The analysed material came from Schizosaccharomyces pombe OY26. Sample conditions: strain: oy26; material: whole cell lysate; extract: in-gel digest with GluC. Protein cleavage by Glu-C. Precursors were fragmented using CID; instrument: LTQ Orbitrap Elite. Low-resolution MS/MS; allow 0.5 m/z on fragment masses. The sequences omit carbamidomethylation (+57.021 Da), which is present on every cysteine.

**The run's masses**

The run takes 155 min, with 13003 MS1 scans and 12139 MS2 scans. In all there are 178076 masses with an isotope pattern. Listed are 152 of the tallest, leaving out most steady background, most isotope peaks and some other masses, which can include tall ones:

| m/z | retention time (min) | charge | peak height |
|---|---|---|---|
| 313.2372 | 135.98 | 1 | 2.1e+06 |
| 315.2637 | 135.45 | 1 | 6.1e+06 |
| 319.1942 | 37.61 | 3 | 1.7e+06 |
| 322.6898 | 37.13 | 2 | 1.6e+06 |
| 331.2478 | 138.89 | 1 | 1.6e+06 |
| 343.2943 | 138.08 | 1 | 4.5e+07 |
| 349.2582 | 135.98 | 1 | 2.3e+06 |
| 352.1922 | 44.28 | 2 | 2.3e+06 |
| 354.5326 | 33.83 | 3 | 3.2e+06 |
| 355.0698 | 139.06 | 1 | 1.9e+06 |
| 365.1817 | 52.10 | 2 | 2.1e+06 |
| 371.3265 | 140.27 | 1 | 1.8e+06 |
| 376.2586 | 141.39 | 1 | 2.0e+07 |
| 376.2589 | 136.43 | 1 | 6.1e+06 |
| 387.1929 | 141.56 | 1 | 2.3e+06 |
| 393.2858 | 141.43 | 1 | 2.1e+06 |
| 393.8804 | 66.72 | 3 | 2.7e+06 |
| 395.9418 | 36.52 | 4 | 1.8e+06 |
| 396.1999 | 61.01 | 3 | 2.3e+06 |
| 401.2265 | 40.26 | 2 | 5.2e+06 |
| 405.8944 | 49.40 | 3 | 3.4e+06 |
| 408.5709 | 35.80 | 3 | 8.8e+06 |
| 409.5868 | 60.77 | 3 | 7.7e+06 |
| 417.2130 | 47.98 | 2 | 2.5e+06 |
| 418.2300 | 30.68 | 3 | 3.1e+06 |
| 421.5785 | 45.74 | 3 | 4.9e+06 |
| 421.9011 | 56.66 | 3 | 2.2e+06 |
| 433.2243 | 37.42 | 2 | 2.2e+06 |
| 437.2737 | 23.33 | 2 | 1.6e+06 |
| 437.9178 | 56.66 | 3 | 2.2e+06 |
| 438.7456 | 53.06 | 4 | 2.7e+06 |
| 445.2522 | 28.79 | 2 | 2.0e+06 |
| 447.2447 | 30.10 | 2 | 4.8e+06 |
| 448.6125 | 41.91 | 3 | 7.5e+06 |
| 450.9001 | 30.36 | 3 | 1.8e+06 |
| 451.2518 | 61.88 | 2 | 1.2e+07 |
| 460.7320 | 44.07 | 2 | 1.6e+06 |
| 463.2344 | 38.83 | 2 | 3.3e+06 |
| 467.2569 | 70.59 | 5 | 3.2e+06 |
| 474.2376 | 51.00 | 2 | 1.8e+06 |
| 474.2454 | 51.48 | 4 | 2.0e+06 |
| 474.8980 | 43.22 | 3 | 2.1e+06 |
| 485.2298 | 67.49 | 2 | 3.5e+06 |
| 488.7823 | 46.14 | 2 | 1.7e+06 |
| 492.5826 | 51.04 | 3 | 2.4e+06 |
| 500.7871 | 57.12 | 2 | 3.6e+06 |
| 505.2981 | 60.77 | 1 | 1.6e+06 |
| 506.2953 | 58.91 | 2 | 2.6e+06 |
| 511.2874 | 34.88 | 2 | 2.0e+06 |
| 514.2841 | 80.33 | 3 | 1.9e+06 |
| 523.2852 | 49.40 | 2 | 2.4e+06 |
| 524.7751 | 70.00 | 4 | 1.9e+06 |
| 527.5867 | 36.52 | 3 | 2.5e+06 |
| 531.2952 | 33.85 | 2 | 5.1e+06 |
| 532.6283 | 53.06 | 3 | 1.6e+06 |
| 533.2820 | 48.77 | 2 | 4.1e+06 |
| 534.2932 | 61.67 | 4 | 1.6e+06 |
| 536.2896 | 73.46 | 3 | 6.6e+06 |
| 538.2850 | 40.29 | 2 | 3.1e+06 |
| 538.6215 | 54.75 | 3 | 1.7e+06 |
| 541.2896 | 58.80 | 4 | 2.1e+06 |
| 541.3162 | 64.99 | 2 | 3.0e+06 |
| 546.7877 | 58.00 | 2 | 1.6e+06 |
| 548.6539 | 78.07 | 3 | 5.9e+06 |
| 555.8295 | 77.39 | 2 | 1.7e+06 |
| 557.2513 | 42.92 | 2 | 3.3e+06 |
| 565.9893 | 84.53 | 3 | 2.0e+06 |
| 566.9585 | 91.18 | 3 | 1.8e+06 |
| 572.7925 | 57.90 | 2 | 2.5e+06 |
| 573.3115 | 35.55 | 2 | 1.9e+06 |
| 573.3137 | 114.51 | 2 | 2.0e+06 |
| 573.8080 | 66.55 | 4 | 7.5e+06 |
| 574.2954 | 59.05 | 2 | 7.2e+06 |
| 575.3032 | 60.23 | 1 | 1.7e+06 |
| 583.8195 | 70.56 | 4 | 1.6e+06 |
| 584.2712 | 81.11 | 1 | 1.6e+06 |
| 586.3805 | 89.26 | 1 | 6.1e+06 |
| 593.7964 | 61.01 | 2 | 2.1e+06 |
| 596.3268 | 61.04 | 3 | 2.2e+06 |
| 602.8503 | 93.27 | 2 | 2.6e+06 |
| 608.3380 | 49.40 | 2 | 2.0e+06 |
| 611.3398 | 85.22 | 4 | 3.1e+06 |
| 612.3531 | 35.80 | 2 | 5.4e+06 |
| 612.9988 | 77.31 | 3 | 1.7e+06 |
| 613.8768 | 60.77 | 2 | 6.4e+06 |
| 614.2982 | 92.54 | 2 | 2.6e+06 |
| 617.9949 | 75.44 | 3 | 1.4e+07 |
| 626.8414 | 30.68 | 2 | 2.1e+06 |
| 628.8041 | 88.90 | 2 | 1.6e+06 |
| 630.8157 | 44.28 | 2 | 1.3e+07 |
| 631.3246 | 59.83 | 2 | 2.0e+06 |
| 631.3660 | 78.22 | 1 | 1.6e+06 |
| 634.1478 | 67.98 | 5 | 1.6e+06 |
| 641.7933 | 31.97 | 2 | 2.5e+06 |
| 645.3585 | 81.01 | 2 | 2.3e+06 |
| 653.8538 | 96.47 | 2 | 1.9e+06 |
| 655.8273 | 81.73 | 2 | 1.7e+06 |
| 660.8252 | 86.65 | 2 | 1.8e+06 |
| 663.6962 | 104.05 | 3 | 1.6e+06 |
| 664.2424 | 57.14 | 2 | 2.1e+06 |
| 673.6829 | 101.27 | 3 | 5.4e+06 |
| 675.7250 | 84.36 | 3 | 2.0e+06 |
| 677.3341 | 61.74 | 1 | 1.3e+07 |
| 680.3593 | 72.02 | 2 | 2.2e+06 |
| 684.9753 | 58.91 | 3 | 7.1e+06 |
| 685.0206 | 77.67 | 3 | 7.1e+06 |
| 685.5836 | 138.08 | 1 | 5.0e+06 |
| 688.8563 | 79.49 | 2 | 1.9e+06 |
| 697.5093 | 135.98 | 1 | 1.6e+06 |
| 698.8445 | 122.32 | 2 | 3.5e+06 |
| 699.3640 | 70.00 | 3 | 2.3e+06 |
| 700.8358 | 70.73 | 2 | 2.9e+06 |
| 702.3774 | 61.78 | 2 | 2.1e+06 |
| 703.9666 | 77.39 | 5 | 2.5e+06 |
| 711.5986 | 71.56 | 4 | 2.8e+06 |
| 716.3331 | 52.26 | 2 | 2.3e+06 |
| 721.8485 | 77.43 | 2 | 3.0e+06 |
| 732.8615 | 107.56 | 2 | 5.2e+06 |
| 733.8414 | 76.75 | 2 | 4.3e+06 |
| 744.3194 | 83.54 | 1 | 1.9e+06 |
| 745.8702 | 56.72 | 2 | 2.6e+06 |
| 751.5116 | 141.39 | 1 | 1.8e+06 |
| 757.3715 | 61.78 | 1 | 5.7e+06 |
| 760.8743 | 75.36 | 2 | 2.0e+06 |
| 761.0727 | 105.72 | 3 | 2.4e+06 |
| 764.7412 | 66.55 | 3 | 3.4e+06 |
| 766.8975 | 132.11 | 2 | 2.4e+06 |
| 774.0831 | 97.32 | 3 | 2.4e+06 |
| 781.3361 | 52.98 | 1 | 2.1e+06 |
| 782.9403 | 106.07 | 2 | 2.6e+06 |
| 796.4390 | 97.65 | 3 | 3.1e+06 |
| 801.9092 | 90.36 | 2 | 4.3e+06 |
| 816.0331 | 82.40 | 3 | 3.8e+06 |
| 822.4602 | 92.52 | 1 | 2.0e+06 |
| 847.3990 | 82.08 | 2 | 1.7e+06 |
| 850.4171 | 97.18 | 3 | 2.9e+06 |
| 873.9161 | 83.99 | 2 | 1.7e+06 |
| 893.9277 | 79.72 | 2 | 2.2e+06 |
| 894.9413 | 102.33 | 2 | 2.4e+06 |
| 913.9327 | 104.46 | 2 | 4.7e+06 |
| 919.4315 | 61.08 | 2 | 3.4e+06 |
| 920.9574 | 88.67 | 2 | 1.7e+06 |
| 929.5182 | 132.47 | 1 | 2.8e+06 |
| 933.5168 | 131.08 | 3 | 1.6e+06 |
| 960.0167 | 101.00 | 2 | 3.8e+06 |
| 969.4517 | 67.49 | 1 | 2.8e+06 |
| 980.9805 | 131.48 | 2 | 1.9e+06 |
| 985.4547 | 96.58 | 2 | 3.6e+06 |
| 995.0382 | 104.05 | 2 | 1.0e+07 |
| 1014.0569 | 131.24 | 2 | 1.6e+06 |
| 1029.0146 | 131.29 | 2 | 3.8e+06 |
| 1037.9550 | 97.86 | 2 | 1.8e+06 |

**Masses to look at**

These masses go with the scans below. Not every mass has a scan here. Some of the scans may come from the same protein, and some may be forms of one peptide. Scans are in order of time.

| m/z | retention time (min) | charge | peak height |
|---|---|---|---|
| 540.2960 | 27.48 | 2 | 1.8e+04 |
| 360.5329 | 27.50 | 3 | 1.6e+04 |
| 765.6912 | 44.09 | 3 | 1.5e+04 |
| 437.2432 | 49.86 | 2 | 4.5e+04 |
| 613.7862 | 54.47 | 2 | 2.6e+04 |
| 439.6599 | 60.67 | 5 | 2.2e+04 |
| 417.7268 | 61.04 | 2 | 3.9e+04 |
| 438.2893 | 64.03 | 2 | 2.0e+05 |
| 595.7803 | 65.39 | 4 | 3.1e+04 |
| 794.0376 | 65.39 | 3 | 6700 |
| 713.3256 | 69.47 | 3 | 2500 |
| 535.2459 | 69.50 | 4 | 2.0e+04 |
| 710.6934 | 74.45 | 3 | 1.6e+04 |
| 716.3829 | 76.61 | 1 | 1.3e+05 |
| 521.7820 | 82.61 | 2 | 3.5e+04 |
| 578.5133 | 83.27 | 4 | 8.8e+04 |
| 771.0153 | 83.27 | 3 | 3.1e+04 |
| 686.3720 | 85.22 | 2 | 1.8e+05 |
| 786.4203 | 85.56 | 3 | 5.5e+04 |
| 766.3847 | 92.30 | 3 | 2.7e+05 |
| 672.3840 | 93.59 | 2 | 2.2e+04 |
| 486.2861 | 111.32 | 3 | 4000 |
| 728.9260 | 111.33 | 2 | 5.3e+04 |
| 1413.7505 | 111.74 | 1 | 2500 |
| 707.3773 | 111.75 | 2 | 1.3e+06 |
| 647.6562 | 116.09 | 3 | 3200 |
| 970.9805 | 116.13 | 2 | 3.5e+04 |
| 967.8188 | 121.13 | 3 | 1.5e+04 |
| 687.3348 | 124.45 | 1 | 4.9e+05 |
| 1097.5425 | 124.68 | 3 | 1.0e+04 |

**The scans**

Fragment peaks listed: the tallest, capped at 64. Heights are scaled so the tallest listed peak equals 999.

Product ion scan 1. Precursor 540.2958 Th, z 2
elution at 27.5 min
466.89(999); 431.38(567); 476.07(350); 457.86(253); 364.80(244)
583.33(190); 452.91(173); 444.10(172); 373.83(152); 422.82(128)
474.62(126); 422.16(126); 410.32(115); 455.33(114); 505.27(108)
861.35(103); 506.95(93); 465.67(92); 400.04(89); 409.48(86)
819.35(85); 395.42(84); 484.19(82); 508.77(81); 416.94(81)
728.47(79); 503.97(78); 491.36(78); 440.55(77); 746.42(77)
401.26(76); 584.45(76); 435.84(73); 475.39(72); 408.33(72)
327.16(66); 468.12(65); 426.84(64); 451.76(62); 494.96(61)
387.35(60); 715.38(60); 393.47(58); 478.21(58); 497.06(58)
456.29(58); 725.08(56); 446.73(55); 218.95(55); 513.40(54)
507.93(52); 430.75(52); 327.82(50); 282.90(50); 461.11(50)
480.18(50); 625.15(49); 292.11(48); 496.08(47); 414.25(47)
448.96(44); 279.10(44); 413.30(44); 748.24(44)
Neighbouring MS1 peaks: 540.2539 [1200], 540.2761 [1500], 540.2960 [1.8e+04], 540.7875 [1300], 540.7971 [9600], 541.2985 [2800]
First choice: IGRKKYDAE
Confidence in the match: 99%
From: Phosphoribosylglycinamide formyltransferase (ade5, Q9UUK7)
Explained peaks: y2+ = 218.95, b3+ = 327.16, b6++ = 373.83, b7++ = 431.38, b4+ or y7++ = 455.33, b8++ = 466.89, y4+ = 497.06, b5+ = 583.33, b5+ iso1 = 584.45, y5+ = 625.15, b6-H2O+ = 728.47, b6+ = 746.42, b7+ = 861.35

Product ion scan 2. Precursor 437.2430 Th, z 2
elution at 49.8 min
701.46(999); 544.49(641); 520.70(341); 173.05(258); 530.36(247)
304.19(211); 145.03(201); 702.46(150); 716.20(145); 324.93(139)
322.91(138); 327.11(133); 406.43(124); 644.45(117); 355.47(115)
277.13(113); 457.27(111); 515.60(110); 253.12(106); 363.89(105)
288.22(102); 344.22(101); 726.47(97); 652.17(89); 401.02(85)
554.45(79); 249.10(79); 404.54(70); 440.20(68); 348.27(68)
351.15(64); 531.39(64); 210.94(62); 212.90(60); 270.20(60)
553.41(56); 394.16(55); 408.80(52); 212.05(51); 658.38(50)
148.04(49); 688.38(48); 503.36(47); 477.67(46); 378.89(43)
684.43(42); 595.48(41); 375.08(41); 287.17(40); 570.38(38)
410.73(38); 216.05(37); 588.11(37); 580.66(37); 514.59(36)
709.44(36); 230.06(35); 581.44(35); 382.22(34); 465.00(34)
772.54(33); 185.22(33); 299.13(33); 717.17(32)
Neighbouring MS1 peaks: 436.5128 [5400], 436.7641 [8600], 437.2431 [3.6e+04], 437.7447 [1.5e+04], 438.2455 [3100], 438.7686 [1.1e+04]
First choice: TAGNILRE
Confidence in the match: 99%
From: Mitochondrial intermembrane space import and assembly protein 40 (mia40, P87059)
Explained peaks: a2+ = 145.03, y1+ = 148.04, b2+ = 173.05, b3+ = 230.06, y2-NH3+ = 287.17, y2+ = 304.19, y5++ = 322.91, b4-NH3+ = 327.11, b4+ = 344.22, b7++ = 363.89, b5-NH3+ = 440.20, b5+ = 457.27, y4+ = 530.36, y4+ iso1 = 531.39, b6-NH3+ = 553.41, b6+ = 570.38, y5+ = 644.45, y6-NH3+ = 684.43, y6+ = 701.46, y6+ iso1 = 702.46, b7-NH3+ = 709.44, b7+ = 726.47, y7+ = 772.54

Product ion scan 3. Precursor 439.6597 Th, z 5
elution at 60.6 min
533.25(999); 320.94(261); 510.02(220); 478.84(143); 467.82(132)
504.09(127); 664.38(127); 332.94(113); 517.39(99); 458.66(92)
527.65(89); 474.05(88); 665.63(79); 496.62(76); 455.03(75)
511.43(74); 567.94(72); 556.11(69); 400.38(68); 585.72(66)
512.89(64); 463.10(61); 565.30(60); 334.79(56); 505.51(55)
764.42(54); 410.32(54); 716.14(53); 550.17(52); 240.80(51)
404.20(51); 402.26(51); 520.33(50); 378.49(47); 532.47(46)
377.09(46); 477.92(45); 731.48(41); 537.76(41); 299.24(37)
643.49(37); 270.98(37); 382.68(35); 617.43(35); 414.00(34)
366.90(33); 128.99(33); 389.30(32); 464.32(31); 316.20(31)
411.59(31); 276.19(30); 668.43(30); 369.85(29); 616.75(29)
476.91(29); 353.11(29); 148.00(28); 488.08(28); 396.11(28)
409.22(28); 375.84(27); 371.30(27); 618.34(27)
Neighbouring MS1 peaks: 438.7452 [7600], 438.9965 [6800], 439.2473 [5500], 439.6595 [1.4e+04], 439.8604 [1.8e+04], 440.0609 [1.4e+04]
First choice: RAAKAGIPTSLHTLLPYKKE
Confidence in the match: 95%
From: Phosphoribosylglycinamide formyltransferase (ade5, Q9UUK7)
Explained peaks: y1+ = 148.00, y2+ = 276.19, b3+ = 299.24, y5++ = 332.94, y3+ = 404.20, y13+++ = 510.02, y5+ = 664.38, b7+ = 668.43

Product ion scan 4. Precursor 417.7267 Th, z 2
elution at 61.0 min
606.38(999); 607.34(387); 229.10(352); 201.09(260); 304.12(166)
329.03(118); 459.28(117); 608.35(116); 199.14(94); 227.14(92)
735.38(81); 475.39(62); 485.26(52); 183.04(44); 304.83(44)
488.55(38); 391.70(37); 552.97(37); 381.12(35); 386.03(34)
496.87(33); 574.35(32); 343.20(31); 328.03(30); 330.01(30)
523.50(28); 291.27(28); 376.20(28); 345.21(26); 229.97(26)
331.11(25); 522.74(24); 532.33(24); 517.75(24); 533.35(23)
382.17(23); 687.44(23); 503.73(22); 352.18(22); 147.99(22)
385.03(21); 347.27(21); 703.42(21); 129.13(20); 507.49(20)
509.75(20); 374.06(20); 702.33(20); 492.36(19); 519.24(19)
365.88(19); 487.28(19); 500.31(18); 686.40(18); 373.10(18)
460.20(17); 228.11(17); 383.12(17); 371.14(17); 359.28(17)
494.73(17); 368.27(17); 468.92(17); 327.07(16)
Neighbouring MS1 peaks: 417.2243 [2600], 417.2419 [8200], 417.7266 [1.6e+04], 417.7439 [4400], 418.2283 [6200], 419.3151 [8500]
First choice: VEFNRGL
Confidence in the match: 99%
From: Sideroflexin fsf1 (fsf1, O13793)
Explained peaks: a2+ = 201.09, b2+ = 229.10, y5++ = 304.12, y3+ = 345.21, b3+ = 376.20, y4+ = 459.28, y4+ iso1 = 460.20, y5+ = 606.38, y5+ iso1 = 607.34, b6+ = 703.42, y6+ = 735.38

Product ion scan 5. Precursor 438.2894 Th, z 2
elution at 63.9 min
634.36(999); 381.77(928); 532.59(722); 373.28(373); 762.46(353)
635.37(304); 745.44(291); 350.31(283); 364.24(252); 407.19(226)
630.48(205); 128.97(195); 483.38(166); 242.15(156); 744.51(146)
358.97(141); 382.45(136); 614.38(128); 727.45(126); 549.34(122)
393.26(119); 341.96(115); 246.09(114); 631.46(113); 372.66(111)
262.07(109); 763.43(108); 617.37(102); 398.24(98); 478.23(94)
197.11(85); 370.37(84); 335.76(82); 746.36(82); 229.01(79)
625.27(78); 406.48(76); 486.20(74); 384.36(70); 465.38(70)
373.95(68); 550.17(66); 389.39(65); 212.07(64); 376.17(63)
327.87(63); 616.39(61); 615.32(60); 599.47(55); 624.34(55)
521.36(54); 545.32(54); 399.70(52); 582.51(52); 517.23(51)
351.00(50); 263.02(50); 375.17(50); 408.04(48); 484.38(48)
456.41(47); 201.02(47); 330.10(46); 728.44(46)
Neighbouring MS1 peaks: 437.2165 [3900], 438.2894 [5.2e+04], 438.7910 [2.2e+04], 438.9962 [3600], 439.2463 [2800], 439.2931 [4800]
First choice: LKKIFNI
Confidence in the match: 99%
From: Phosphomannomutase (pmm1, Q9UTJ2)
Explained peaks: b2+ = 242.15, y2+ = 246.09, b3+ = 370.37, y3-NH3+ = 376.17, y6++ = 381.77, y3+ = 393.26, b4-H2O+ = 465.38, b4+ = 483.38, b4+ iso1 = 484.38, y5-H2O+ = 616.39, y5-NH3+ = 617.37, b5+ = 630.48, b5+ iso1 = 631.46, y5+ = 634.36, y5+ iso1 = 635.37, b6-NH3+ = 727.45, b6-NH3+ iso1 = 728.44, b6+ = 744.51, y6-NH3+ = 745.44, y6-NH3+ iso1 = 746.36, y6+ = 762.46, y6+ iso1 = 763.43

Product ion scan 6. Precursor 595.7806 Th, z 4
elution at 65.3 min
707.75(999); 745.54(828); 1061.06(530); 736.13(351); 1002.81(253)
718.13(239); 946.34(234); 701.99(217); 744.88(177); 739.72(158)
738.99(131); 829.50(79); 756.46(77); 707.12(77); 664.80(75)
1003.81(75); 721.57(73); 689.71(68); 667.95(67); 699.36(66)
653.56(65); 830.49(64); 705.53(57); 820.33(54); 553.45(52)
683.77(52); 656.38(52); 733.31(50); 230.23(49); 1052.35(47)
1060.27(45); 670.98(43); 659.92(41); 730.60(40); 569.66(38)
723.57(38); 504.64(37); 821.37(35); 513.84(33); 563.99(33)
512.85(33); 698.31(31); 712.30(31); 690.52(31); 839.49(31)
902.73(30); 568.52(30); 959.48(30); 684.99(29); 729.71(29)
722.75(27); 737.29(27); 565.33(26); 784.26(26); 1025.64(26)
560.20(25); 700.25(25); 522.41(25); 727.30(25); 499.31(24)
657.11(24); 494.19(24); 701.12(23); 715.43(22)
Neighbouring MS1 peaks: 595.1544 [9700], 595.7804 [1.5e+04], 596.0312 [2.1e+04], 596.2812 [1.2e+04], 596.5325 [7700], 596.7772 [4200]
First choice: TQSYNEPYMQRHRIEDAIE
Confidence in the match: 85%
Runners-up: something else (confidence 15%)
From: Mitochondrial intermembrane space import and assembly protein 40 (mia40, P87059)
Explained peaks: b2+ = 230.23, y11++ = 699.36, b17+++ = 707.75, y17+++ = 718.13, b7+ = 820.33, b7+ iso1 = 821.37, y13++ = 829.50

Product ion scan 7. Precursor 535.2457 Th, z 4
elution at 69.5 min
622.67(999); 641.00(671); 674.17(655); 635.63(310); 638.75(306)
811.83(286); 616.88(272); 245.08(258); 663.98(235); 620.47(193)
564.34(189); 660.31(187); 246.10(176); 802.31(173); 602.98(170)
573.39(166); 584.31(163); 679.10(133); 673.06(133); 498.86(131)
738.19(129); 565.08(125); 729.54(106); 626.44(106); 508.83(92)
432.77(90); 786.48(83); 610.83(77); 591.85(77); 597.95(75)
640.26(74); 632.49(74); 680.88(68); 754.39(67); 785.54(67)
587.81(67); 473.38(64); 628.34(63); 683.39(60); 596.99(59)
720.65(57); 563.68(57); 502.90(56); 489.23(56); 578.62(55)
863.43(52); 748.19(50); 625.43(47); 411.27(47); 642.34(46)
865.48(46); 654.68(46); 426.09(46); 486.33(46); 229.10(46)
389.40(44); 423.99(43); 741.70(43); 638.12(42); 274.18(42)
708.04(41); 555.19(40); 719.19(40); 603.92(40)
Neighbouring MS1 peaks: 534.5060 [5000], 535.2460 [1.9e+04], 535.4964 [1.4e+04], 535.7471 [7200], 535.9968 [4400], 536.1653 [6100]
First choice: CLDKFQAMQACFQKHPE
Confidence in the match: 99%
From: Mitochondrial intermembrane space import and assembly protein 40 (mia40, P87059)
Explained peaks: y2+ = 245.08, b2+ = 274.18, y8++ = 508.83, y14+++ = 584.31, y15+++ = 622.67, y10++ = 638.75, y16+++ = 660.31, y11++ = 674.17, y12++ = 738.19, y13-H2O++ = 802.31, y13++ = 811.83, b7+ = 863.43

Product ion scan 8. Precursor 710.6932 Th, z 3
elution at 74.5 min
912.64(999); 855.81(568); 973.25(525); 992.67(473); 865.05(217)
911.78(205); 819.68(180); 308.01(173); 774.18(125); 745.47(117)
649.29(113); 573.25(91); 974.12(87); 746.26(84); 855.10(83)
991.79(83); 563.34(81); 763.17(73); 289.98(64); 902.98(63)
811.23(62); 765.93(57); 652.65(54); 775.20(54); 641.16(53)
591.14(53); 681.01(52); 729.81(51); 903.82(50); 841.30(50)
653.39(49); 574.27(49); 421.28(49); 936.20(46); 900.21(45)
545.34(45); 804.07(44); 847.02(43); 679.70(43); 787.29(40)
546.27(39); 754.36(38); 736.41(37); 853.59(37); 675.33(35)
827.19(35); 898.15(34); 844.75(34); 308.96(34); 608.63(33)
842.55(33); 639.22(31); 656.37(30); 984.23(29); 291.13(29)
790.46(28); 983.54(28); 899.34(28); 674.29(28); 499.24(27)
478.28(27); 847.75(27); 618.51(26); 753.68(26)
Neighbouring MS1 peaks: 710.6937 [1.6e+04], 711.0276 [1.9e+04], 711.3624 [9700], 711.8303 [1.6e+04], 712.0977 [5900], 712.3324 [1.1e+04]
First choice: GQPSALKQHSLQTIGYICE
Confidence in the match: 98%
From: Importin subunit beta-1 (kap95, O13864)
Explained peaks: y2-H2O+ = 289.98, y2+ = 308.01, y5+ = 641.16, y17+++ = 649.29, b14++ = 745.47, y6+ = 754.36, b15++ = 774.18, b16++ = 855.81, b17++ = 911.78, y17++ = 973.25, b18++ = 991.79

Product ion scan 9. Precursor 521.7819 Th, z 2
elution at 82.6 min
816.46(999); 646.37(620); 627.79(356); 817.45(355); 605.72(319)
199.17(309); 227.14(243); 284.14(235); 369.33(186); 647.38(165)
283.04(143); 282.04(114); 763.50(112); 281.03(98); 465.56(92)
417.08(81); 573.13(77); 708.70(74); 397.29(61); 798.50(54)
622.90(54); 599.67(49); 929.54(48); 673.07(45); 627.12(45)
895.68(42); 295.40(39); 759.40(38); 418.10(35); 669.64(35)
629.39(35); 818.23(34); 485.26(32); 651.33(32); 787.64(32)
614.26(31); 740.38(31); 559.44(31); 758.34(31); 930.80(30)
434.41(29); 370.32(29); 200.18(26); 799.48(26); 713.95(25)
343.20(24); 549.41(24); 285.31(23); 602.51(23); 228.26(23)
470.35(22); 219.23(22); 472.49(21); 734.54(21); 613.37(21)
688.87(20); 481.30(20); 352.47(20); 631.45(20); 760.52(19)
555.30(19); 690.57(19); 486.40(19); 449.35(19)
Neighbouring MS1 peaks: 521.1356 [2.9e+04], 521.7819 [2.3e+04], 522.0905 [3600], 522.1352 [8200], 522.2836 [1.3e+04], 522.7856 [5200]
First choice: LLGLPHTYE
Confidence in the match: 99%
From: Pentafunctional AROM polypeptide (aro1, Q9P7R0)
Explained peaks: a2+ = 199.17, b2+ = 227.14, b3+ = 284.14, a4+ = 369.33, b4+ = 397.29, y8++ = 465.56, y4+ = 549.41, b6-H2O+ = 613.37, b6+ = 631.45, y5+ = 646.37, y5+ iso1 = 647.38, y6+ = 759.40, y6+ iso1 = 760.52, y7-H2O+ = 798.50, y7-H2O+ iso1 = 799.48, y7+ = 816.46, y7+ iso1 = 817.45, b8+ = 895.68, y8+ = 929.54

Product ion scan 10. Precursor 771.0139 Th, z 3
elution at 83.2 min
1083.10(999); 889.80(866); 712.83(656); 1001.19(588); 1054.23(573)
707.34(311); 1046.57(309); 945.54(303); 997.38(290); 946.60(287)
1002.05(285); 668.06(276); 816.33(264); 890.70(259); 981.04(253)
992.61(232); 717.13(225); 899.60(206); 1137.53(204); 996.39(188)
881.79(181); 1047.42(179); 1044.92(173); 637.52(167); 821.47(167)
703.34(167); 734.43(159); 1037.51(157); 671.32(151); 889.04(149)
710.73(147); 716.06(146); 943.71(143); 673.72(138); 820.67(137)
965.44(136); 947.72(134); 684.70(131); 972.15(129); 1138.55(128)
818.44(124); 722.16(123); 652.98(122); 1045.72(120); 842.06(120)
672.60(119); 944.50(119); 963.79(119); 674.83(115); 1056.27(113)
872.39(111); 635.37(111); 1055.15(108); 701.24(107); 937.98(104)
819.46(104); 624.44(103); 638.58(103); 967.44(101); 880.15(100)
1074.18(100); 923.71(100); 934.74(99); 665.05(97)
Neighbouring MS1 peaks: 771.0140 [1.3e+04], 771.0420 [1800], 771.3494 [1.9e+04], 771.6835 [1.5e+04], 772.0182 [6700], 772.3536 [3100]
First choice: GFDTIHFFGDKTYKGGNDYE
Confidence in the match: 99%
From: Phosphomannomutase (pmm1, Q9UTJ2)
Explained peaks: b6+ = 671.32, b7+ = 818.44, y15++ = 889.80, b17++ = 943.71, y8+ = 945.54, b8+ = 965.44, b18++ = 1001.19, y9+ = 1046.57, y9+ iso1 = 1047.42, y18++ = 1054.23, b10+ = 1137.53, b10+ iso1 = 1138.55

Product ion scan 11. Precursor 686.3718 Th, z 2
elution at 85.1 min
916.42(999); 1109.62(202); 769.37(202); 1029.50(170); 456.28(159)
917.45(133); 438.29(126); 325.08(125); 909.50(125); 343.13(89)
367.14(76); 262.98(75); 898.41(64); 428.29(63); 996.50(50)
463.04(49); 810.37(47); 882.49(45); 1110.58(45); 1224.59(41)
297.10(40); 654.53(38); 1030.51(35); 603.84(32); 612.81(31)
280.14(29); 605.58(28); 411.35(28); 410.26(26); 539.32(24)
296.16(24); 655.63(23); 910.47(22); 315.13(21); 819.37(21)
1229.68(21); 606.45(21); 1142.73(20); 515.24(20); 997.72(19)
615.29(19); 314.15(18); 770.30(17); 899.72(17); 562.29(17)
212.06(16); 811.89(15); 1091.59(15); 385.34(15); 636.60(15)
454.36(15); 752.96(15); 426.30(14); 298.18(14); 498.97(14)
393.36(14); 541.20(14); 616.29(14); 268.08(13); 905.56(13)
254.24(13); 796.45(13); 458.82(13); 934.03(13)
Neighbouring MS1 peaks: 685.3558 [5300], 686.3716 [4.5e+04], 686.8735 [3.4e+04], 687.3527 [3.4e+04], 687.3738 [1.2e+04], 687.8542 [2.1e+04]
First choice: AASIIPKEVSLDE
Confidence in the match: 99%
From: Small ribosomal subunit protein uS7B (rps502, Q9P3T6)
Explained peaks: y2+ = 262.98, a4+ = 315.13, b4-H2O+ = 325.08, b4+ = 343.13, y7++ = 410.26, a5+ = 428.29, b5-H2O+ = 438.29, b5+ = 456.28, y4+ = 463.04, b12++ = 612.81, b8+ = 810.37, y7+ = 819.37, y8-H2O+ = 898.41, b9+ = 909.50, b9+ iso1 = 910.47, y8+ = 916.42, y8+ iso1 = 917.45, b10+ = 996.50, y9+ = 1029.50, y9+ iso1 = 1030.51, b11+ = 1109.62, b11+ iso1 = 1110.58, b12+ = 1224.59, y11+ = 1229.68

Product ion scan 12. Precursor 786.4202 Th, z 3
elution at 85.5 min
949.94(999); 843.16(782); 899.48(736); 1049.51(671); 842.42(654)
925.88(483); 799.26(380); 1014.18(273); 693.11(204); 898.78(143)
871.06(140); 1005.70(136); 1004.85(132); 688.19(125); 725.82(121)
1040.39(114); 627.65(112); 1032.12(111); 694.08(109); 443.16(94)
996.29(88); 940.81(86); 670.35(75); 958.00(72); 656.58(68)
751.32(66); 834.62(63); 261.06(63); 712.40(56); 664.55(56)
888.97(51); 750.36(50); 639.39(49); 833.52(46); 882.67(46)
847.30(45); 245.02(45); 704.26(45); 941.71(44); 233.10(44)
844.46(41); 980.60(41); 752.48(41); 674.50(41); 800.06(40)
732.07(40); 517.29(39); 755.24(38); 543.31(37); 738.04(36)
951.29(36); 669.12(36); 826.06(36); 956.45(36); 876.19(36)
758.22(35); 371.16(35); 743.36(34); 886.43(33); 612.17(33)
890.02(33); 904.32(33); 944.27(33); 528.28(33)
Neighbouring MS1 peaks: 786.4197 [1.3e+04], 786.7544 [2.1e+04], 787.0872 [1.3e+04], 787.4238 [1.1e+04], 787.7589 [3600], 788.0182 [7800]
First choice: FLAQTLSPDANVRLNAEKQLE
Confidence in the match: 99%
From: Importin subunit beta-1 (kap95, O13864)
Explained peaks: a2+ = 233.10, y3-H2O+ = 371.16, b4-NH3+ = 443.16, y4+ = 517.29, b5-H2O+ = 543.31, b6+ = 674.50, y12++ = 693.11, b7-H2O+ = 743.36, y13++ = 750.36, y14++ = 799.26, y15++ = 842.42, y16++ = 898.78, y17-H2O++ or y17-NH3++ = 940.81, y17++ = 949.94, b9-NH3+ = 956.45, y18-H2O++ or y18-NH3++ = 1004.85, y19++ or b19++ = 1049.51

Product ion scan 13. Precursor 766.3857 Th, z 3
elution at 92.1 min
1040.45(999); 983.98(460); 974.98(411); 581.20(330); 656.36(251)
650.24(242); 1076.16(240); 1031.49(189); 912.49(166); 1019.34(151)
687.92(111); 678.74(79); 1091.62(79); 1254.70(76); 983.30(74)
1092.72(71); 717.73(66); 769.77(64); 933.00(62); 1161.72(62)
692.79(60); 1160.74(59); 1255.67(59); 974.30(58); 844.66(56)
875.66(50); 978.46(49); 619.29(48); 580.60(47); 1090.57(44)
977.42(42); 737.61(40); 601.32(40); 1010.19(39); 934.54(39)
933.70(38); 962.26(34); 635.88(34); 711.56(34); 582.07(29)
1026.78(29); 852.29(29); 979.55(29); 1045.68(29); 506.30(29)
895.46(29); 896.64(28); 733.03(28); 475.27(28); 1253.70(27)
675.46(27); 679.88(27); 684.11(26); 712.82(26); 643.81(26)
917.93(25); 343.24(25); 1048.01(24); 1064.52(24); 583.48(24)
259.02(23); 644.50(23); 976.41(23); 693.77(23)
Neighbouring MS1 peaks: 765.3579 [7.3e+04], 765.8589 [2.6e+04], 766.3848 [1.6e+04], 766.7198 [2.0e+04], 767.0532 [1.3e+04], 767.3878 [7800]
First choice: IFVDPRTIGHSVTNPDDTIAE
Confidence in the match: 99%
From: Phosphomannomutase (pmm1, Q9UTJ2)
Explained peaks: b4+ = 475.27, y12++ or b18-H2O+++ = 650.24, b18+++ = 656.36, b19-H2O+++ = 687.92, b16++ = 875.66, b17++ = 933.00, b18++ = 983.98, y19++ = 1019.34, b19-NH3++ or b19-H2O++ = 1031.49, b19++ = 1040.45

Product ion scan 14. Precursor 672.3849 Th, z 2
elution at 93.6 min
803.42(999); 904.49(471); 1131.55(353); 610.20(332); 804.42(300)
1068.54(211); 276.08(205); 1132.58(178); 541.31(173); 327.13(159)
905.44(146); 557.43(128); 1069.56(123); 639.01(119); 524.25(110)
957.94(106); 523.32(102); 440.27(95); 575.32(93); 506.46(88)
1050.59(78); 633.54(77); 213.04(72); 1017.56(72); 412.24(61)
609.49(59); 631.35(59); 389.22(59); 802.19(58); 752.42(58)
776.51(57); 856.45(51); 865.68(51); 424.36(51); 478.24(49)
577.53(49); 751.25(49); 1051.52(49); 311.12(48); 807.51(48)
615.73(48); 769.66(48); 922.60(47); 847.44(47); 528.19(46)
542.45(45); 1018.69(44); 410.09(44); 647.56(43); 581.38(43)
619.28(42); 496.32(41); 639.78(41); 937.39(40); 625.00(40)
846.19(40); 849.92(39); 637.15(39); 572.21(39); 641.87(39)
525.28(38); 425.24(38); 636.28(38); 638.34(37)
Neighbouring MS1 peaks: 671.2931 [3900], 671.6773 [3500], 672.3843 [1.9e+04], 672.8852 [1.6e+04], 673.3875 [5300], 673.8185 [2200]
First choice: IVNLTPMSVIKE
Confidence in the match: 99%
From: Mitochondrial intermembrane space import and assembly protein 40 (mia40, P87059)
Explained peaks: b2+ = 213.04, y2+ = 276.08, b3+ = 327.13, y3+ = 389.22, a4+ = 412.24, b4+ = 440.27, b5-H2O+ = 523.32, b5-NH3+ = 524.25, b5-NH3+ iso1 = 525.28, b5+ = 541.31, b5+ iso1 = 542.45, y10-H2O++ or y5-H2O+ = 557.43, y5+ = 575.32, b6+ = 638.34, b7-NH3+ = 752.42, y7+ = 803.42, y7+ iso1 = 804.42, b8+ = 856.45, y8+ = 904.49, y8+ iso1 = 905.44, y9+ = 1017.56, y9+ iso1 = 1018.69, b10-H2O+ = 1050.59, b10+ = 1068.54, b10+ iso1 = 1069.56, y10+ = 1131.55, y10+ iso1 = 1132.58

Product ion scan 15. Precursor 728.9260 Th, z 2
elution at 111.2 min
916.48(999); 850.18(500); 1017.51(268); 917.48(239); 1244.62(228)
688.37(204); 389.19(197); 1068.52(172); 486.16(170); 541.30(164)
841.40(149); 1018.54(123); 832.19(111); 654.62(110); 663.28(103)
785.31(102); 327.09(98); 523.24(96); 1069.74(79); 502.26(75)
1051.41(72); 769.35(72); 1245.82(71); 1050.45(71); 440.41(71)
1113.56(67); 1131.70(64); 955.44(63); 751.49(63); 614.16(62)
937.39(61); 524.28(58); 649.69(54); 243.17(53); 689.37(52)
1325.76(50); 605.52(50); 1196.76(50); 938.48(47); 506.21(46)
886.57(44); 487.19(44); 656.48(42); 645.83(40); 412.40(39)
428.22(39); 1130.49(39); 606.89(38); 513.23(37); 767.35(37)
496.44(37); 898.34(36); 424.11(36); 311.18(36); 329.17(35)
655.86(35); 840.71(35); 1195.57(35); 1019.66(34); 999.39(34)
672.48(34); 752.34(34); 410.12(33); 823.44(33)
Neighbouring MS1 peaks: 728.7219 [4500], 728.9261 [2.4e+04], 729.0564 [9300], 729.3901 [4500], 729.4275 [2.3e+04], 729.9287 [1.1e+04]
Compared with scan 14, the neutral mass is about 113.08 Da heavier. Recurring here: that scan's b3+, b5+ and b10+. Moved by the same mass: that scan's y2+ to 389.19 (y3+ here), y3+ to 502.26 (y4+ here), y5+ to 688.37 (y6+ here), y7+ to 916.48 (y8+ here), y8+ to 1017.51 (y9+ here).
First choice: IVNLTPMSVIKEI
Confidence in the match: 99%
From: Mitochondrial intermembrane space import and assembly protein 40 (mia40, P87059)
Explained peaks: y2-H2O+ = 243.17, b3+ = 327.09, y3+ = 389.19, y4+ = 502.26, a5+ = 513.23, b5-H2O+ = 523.24, b5+ = 541.30, b12++ or y12-H2O++ = 663.28, y12++ = 672.48, y6+ = 688.37, y6+ iso1 = 689.37, b7-H2O+ = 751.49, b7+ = 769.35, y8+ = 916.48, y8+ iso1 = 917.48, b9-H2O+ = 937.39, b9+ = 955.44, y9+ = 1017.51, y9+ iso1 = 1018.54, b10-H2O+ = 1050.45, b10+ = 1068.52, y10-NH3+ = 1113.56, b11+ = 1196.76, y11+ = 1244.62

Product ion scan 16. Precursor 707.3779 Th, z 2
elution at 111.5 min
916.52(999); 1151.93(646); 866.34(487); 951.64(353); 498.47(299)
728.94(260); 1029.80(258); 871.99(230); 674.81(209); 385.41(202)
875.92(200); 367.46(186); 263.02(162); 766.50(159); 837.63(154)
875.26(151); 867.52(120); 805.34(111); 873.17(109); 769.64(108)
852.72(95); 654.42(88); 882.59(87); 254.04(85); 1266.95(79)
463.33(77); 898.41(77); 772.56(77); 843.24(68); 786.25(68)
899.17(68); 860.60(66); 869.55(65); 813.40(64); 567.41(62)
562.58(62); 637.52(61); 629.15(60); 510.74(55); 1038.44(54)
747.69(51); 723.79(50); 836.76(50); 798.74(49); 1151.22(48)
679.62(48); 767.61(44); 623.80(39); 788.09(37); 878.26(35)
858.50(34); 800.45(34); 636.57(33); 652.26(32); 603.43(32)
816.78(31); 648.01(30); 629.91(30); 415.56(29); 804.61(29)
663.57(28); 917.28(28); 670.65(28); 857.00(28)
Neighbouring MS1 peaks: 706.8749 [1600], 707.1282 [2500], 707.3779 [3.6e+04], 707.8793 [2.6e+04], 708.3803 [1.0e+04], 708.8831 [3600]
Relative to scan 11, the neutral mass is about 42.01 Da heavier. The peaks in common include scan 11's y2+, y4+, y8+ and y9+. Shifted by that mass: that scan's b4+ to 385.41, b5+ to 498.47, b8+ to 852.72, b9+ to 951.64, b11+ to 1151.93.
First choice: [+42.0106]-AASIIPKEVSLDE
Confidence in the match: 99%
From: Small ribosomal subunit protein uS7B (rps502, Q9P3T6)
Explained peaks: y2+ = 263.02, b4-H2O+ = 367.46, b4+ = 385.41, y4+ = 463.33, b5+ = 498.47, y5+ = 562.58, b7+ = 723.79, b8+ = 852.72, y8+ = 916.52, b9+ = 951.64, y9+ = 1029.80, b11+ = 1151.93, b12+ = 1266.95

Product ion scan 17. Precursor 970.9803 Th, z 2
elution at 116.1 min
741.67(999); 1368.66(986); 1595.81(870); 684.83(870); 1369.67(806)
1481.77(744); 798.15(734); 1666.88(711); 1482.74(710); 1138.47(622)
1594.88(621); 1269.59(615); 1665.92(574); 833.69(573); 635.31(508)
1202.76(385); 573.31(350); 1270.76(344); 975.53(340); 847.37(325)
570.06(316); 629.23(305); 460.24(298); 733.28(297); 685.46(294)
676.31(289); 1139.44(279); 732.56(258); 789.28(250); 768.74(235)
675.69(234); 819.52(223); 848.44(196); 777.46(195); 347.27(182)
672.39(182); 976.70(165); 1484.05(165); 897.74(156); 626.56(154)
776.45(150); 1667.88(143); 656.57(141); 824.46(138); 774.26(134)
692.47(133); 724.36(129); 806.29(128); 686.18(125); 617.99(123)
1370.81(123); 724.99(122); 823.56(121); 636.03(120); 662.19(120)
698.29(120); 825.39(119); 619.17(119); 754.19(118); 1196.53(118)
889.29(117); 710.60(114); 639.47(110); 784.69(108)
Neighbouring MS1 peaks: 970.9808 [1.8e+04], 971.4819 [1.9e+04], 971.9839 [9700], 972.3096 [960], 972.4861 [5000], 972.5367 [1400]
First choice: NAARTDFAQYMVLLAQE
Confidence in the match: 99%
From: Importin subunit beta-1 (kap95, O13864)
Explained peaks: y3+ = 347.27, y4+ = 460.24, b10++ = 570.06, y5+ = 573.31, b6+ = 629.23, b11++ = 635.31, y6+ = 672.39, b12++ = 684.83, b13++ = 741.67, b7+ = 776.45, b14++ = 798.15, b15++ = 833.69, b8+ = 847.37, b8+ iso1 = 848.44, b9+ = 975.53, b9+ iso1 = 976.70, b10+ = 1138.47, b10+ iso1 = 1139.44, b11+ = 1269.59, b11+ iso1 = 1270.76, b12+ = 1368.66, b12+ iso1 = 1369.67, b13+ = 1481.77, b13+ iso1 = 1482.74, b14+ = 1594.88, b15+ = 1665.92

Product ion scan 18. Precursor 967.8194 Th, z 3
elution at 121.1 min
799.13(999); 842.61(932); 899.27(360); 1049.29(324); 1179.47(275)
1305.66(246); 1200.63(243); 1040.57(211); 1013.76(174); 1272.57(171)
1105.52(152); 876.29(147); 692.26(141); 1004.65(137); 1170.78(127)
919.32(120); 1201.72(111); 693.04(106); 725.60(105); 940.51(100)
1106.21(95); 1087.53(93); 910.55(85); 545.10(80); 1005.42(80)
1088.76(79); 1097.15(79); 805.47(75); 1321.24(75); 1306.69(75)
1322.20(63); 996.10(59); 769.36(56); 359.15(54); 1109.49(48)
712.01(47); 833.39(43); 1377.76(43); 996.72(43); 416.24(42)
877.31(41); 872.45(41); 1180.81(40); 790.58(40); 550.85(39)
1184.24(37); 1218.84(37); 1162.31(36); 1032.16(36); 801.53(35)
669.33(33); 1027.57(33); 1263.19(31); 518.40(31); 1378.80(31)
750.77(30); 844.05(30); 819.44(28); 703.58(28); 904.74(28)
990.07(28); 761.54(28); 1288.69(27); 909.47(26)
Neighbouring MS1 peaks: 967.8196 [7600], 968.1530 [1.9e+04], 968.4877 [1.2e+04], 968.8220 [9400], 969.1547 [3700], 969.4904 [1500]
Compared with scan 12, the neutral mass is about 544.20 Da heavier. The peaks in common include that scan's y14++, y15++ and y16++.
First choice: [+42.0106]-MNAGEFLAQTLSPDANVRLNAEKQLE
Confidence in the match: 99%
From: Importin subunit beta-1 (kap95, O13864)
Explained peaks: b3+ = 359.15, b5+ = 545.10, y9++ = 550.85, b6+ = 692.26, y14++ = 799.13, b7+ = 805.47, y15++ = 842.61, b8+ = 876.29, b8+ iso1 = 877.31, y16++ = 899.27, y25+++ = 910.55, y17-H2O++ = 940.51, b9+ or y18-H2O++ = 1004.65, y18++ = 1013.76, y19++ = 1049.29, b10-H2O+ = 1087.53, b10+ = 1105.52, y21++ = 1179.47, b11-H2O+ = 1200.63, b11-H2O+ iso1 = 1201.72, y23++ = 1272.57, b12-NH3+ = 1288.69, b12+ = 1305.66, b12+ iso1 = 1306.69, b24++ = 1321.24, b25++ = 1377.76

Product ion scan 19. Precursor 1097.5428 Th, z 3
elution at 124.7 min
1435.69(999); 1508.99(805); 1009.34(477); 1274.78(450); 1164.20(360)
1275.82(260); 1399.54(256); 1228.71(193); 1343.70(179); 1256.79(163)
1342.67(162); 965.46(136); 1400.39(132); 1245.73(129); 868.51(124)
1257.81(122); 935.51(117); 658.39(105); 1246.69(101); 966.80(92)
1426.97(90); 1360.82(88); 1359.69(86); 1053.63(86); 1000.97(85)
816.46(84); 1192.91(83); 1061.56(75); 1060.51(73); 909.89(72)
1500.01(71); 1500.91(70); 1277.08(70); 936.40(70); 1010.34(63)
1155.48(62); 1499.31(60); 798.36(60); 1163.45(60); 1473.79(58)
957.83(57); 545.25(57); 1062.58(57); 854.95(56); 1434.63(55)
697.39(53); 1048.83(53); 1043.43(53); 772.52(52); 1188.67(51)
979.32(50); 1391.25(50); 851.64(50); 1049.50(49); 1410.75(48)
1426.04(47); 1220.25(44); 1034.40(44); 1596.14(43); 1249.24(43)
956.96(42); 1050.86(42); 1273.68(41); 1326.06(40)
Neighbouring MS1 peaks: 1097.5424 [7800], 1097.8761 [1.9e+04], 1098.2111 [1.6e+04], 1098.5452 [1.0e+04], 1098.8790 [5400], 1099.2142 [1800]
First choice: none found

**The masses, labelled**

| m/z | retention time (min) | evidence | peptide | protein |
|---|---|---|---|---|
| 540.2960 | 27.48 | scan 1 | IGRKKYDAE | ade5 |
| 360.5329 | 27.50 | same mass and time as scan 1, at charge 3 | IGRKKYDAE | ade5 |
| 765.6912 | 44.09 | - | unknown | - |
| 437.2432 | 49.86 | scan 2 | TAGNILRE | mia40 |
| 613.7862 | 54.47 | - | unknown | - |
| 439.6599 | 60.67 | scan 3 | RAAKAGIPTSLHTLLPYKKE | ade5 |
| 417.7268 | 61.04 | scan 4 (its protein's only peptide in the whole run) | VEFNRGL | fsf1 (rests on one peptide) |
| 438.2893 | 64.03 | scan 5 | LKKIFNI | pmm1 |
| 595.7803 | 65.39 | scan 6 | TQSYNEPYMQRHRIEDAIE | mia40 |
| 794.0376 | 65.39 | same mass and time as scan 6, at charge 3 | TQSYNEPYMQRHRIEDAIE | mia40 |
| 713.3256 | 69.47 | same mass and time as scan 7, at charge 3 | CLDKFQAMQACFQKHPE | mia40 |
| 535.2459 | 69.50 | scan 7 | CLDKFQAMQACFQKHPE | mia40 |
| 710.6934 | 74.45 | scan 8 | GQPSALKQHSLQTIGYICE | kap95 |
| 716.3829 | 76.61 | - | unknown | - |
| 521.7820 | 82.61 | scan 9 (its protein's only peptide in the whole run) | LLGLPHTYE | aro1 (rests on one peptide) |
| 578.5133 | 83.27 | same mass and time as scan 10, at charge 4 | GFDTIHFFGDKTYKGGNDYE | pmm1 |
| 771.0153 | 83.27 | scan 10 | GFDTIHFFGDKTYKGGNDYE | pmm1 |
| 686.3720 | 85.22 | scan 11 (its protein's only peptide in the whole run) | AASIIPKEVSLDE | rps502 (rests on one peptide) |
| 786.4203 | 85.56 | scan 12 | FLAQTLSPDANVRLNAEKQLE | kap95 |
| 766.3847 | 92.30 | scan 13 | IFVDPRTIGHSVTNPDDTIAE | pmm1 |
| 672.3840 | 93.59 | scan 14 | IVNLTPMSVIKE | mia40 |
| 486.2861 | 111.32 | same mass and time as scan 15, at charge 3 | IVNLTPMSVIKEI | mia40 |
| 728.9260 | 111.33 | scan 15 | IVNLTPMSVIKEI | mia40 |
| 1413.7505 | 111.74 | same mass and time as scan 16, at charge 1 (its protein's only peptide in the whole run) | [+42.0106]-AASIIPKEVSLDE | rps502 (rests on one peptide) |
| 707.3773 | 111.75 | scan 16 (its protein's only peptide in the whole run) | [+42.0106]-AASIIPKEVSLDE | rps502 (rests on one peptide) |
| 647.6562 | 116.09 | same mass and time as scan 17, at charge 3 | NAARTDFAQYMVLLAQE | kap95 |
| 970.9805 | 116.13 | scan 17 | NAARTDFAQYMVLLAQE | kap95 |
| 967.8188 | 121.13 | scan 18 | [+42.0106]-MNAGEFLAQTLSPDANVRLNAEKQLE | kap95 |
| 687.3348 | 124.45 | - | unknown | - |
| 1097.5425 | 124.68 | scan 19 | unknown | - |

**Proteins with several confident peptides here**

- Scans 1 and 3: 2 peptides of Phosphoribosylglycinamide formyltransferase (ade5, Q9UUK7). These scans cover residues 49-68 and 73-81 of its 207 residues.
- Scans 2, 6, 7, 14 and 15: 5 peptides of Mitochondrial intermembrane space import and assembly protein 40 (mia40, P87059). These scans cover residues 97-115, 153-160, 233-249 and 301-313 of its 313 residues.
- Scans 5, 10 and 13: 3 peptides of Phosphomannomutase (pmm1, Q9UTJ2). These scans cover residues 210-257 of its 257 residues.
- Scans 8, 12, 17 and 18: 4 peptides of Importin subunit beta-1 (kap95, O13864). These scans cover residues 1-43 and 141-159 of its 863 residues.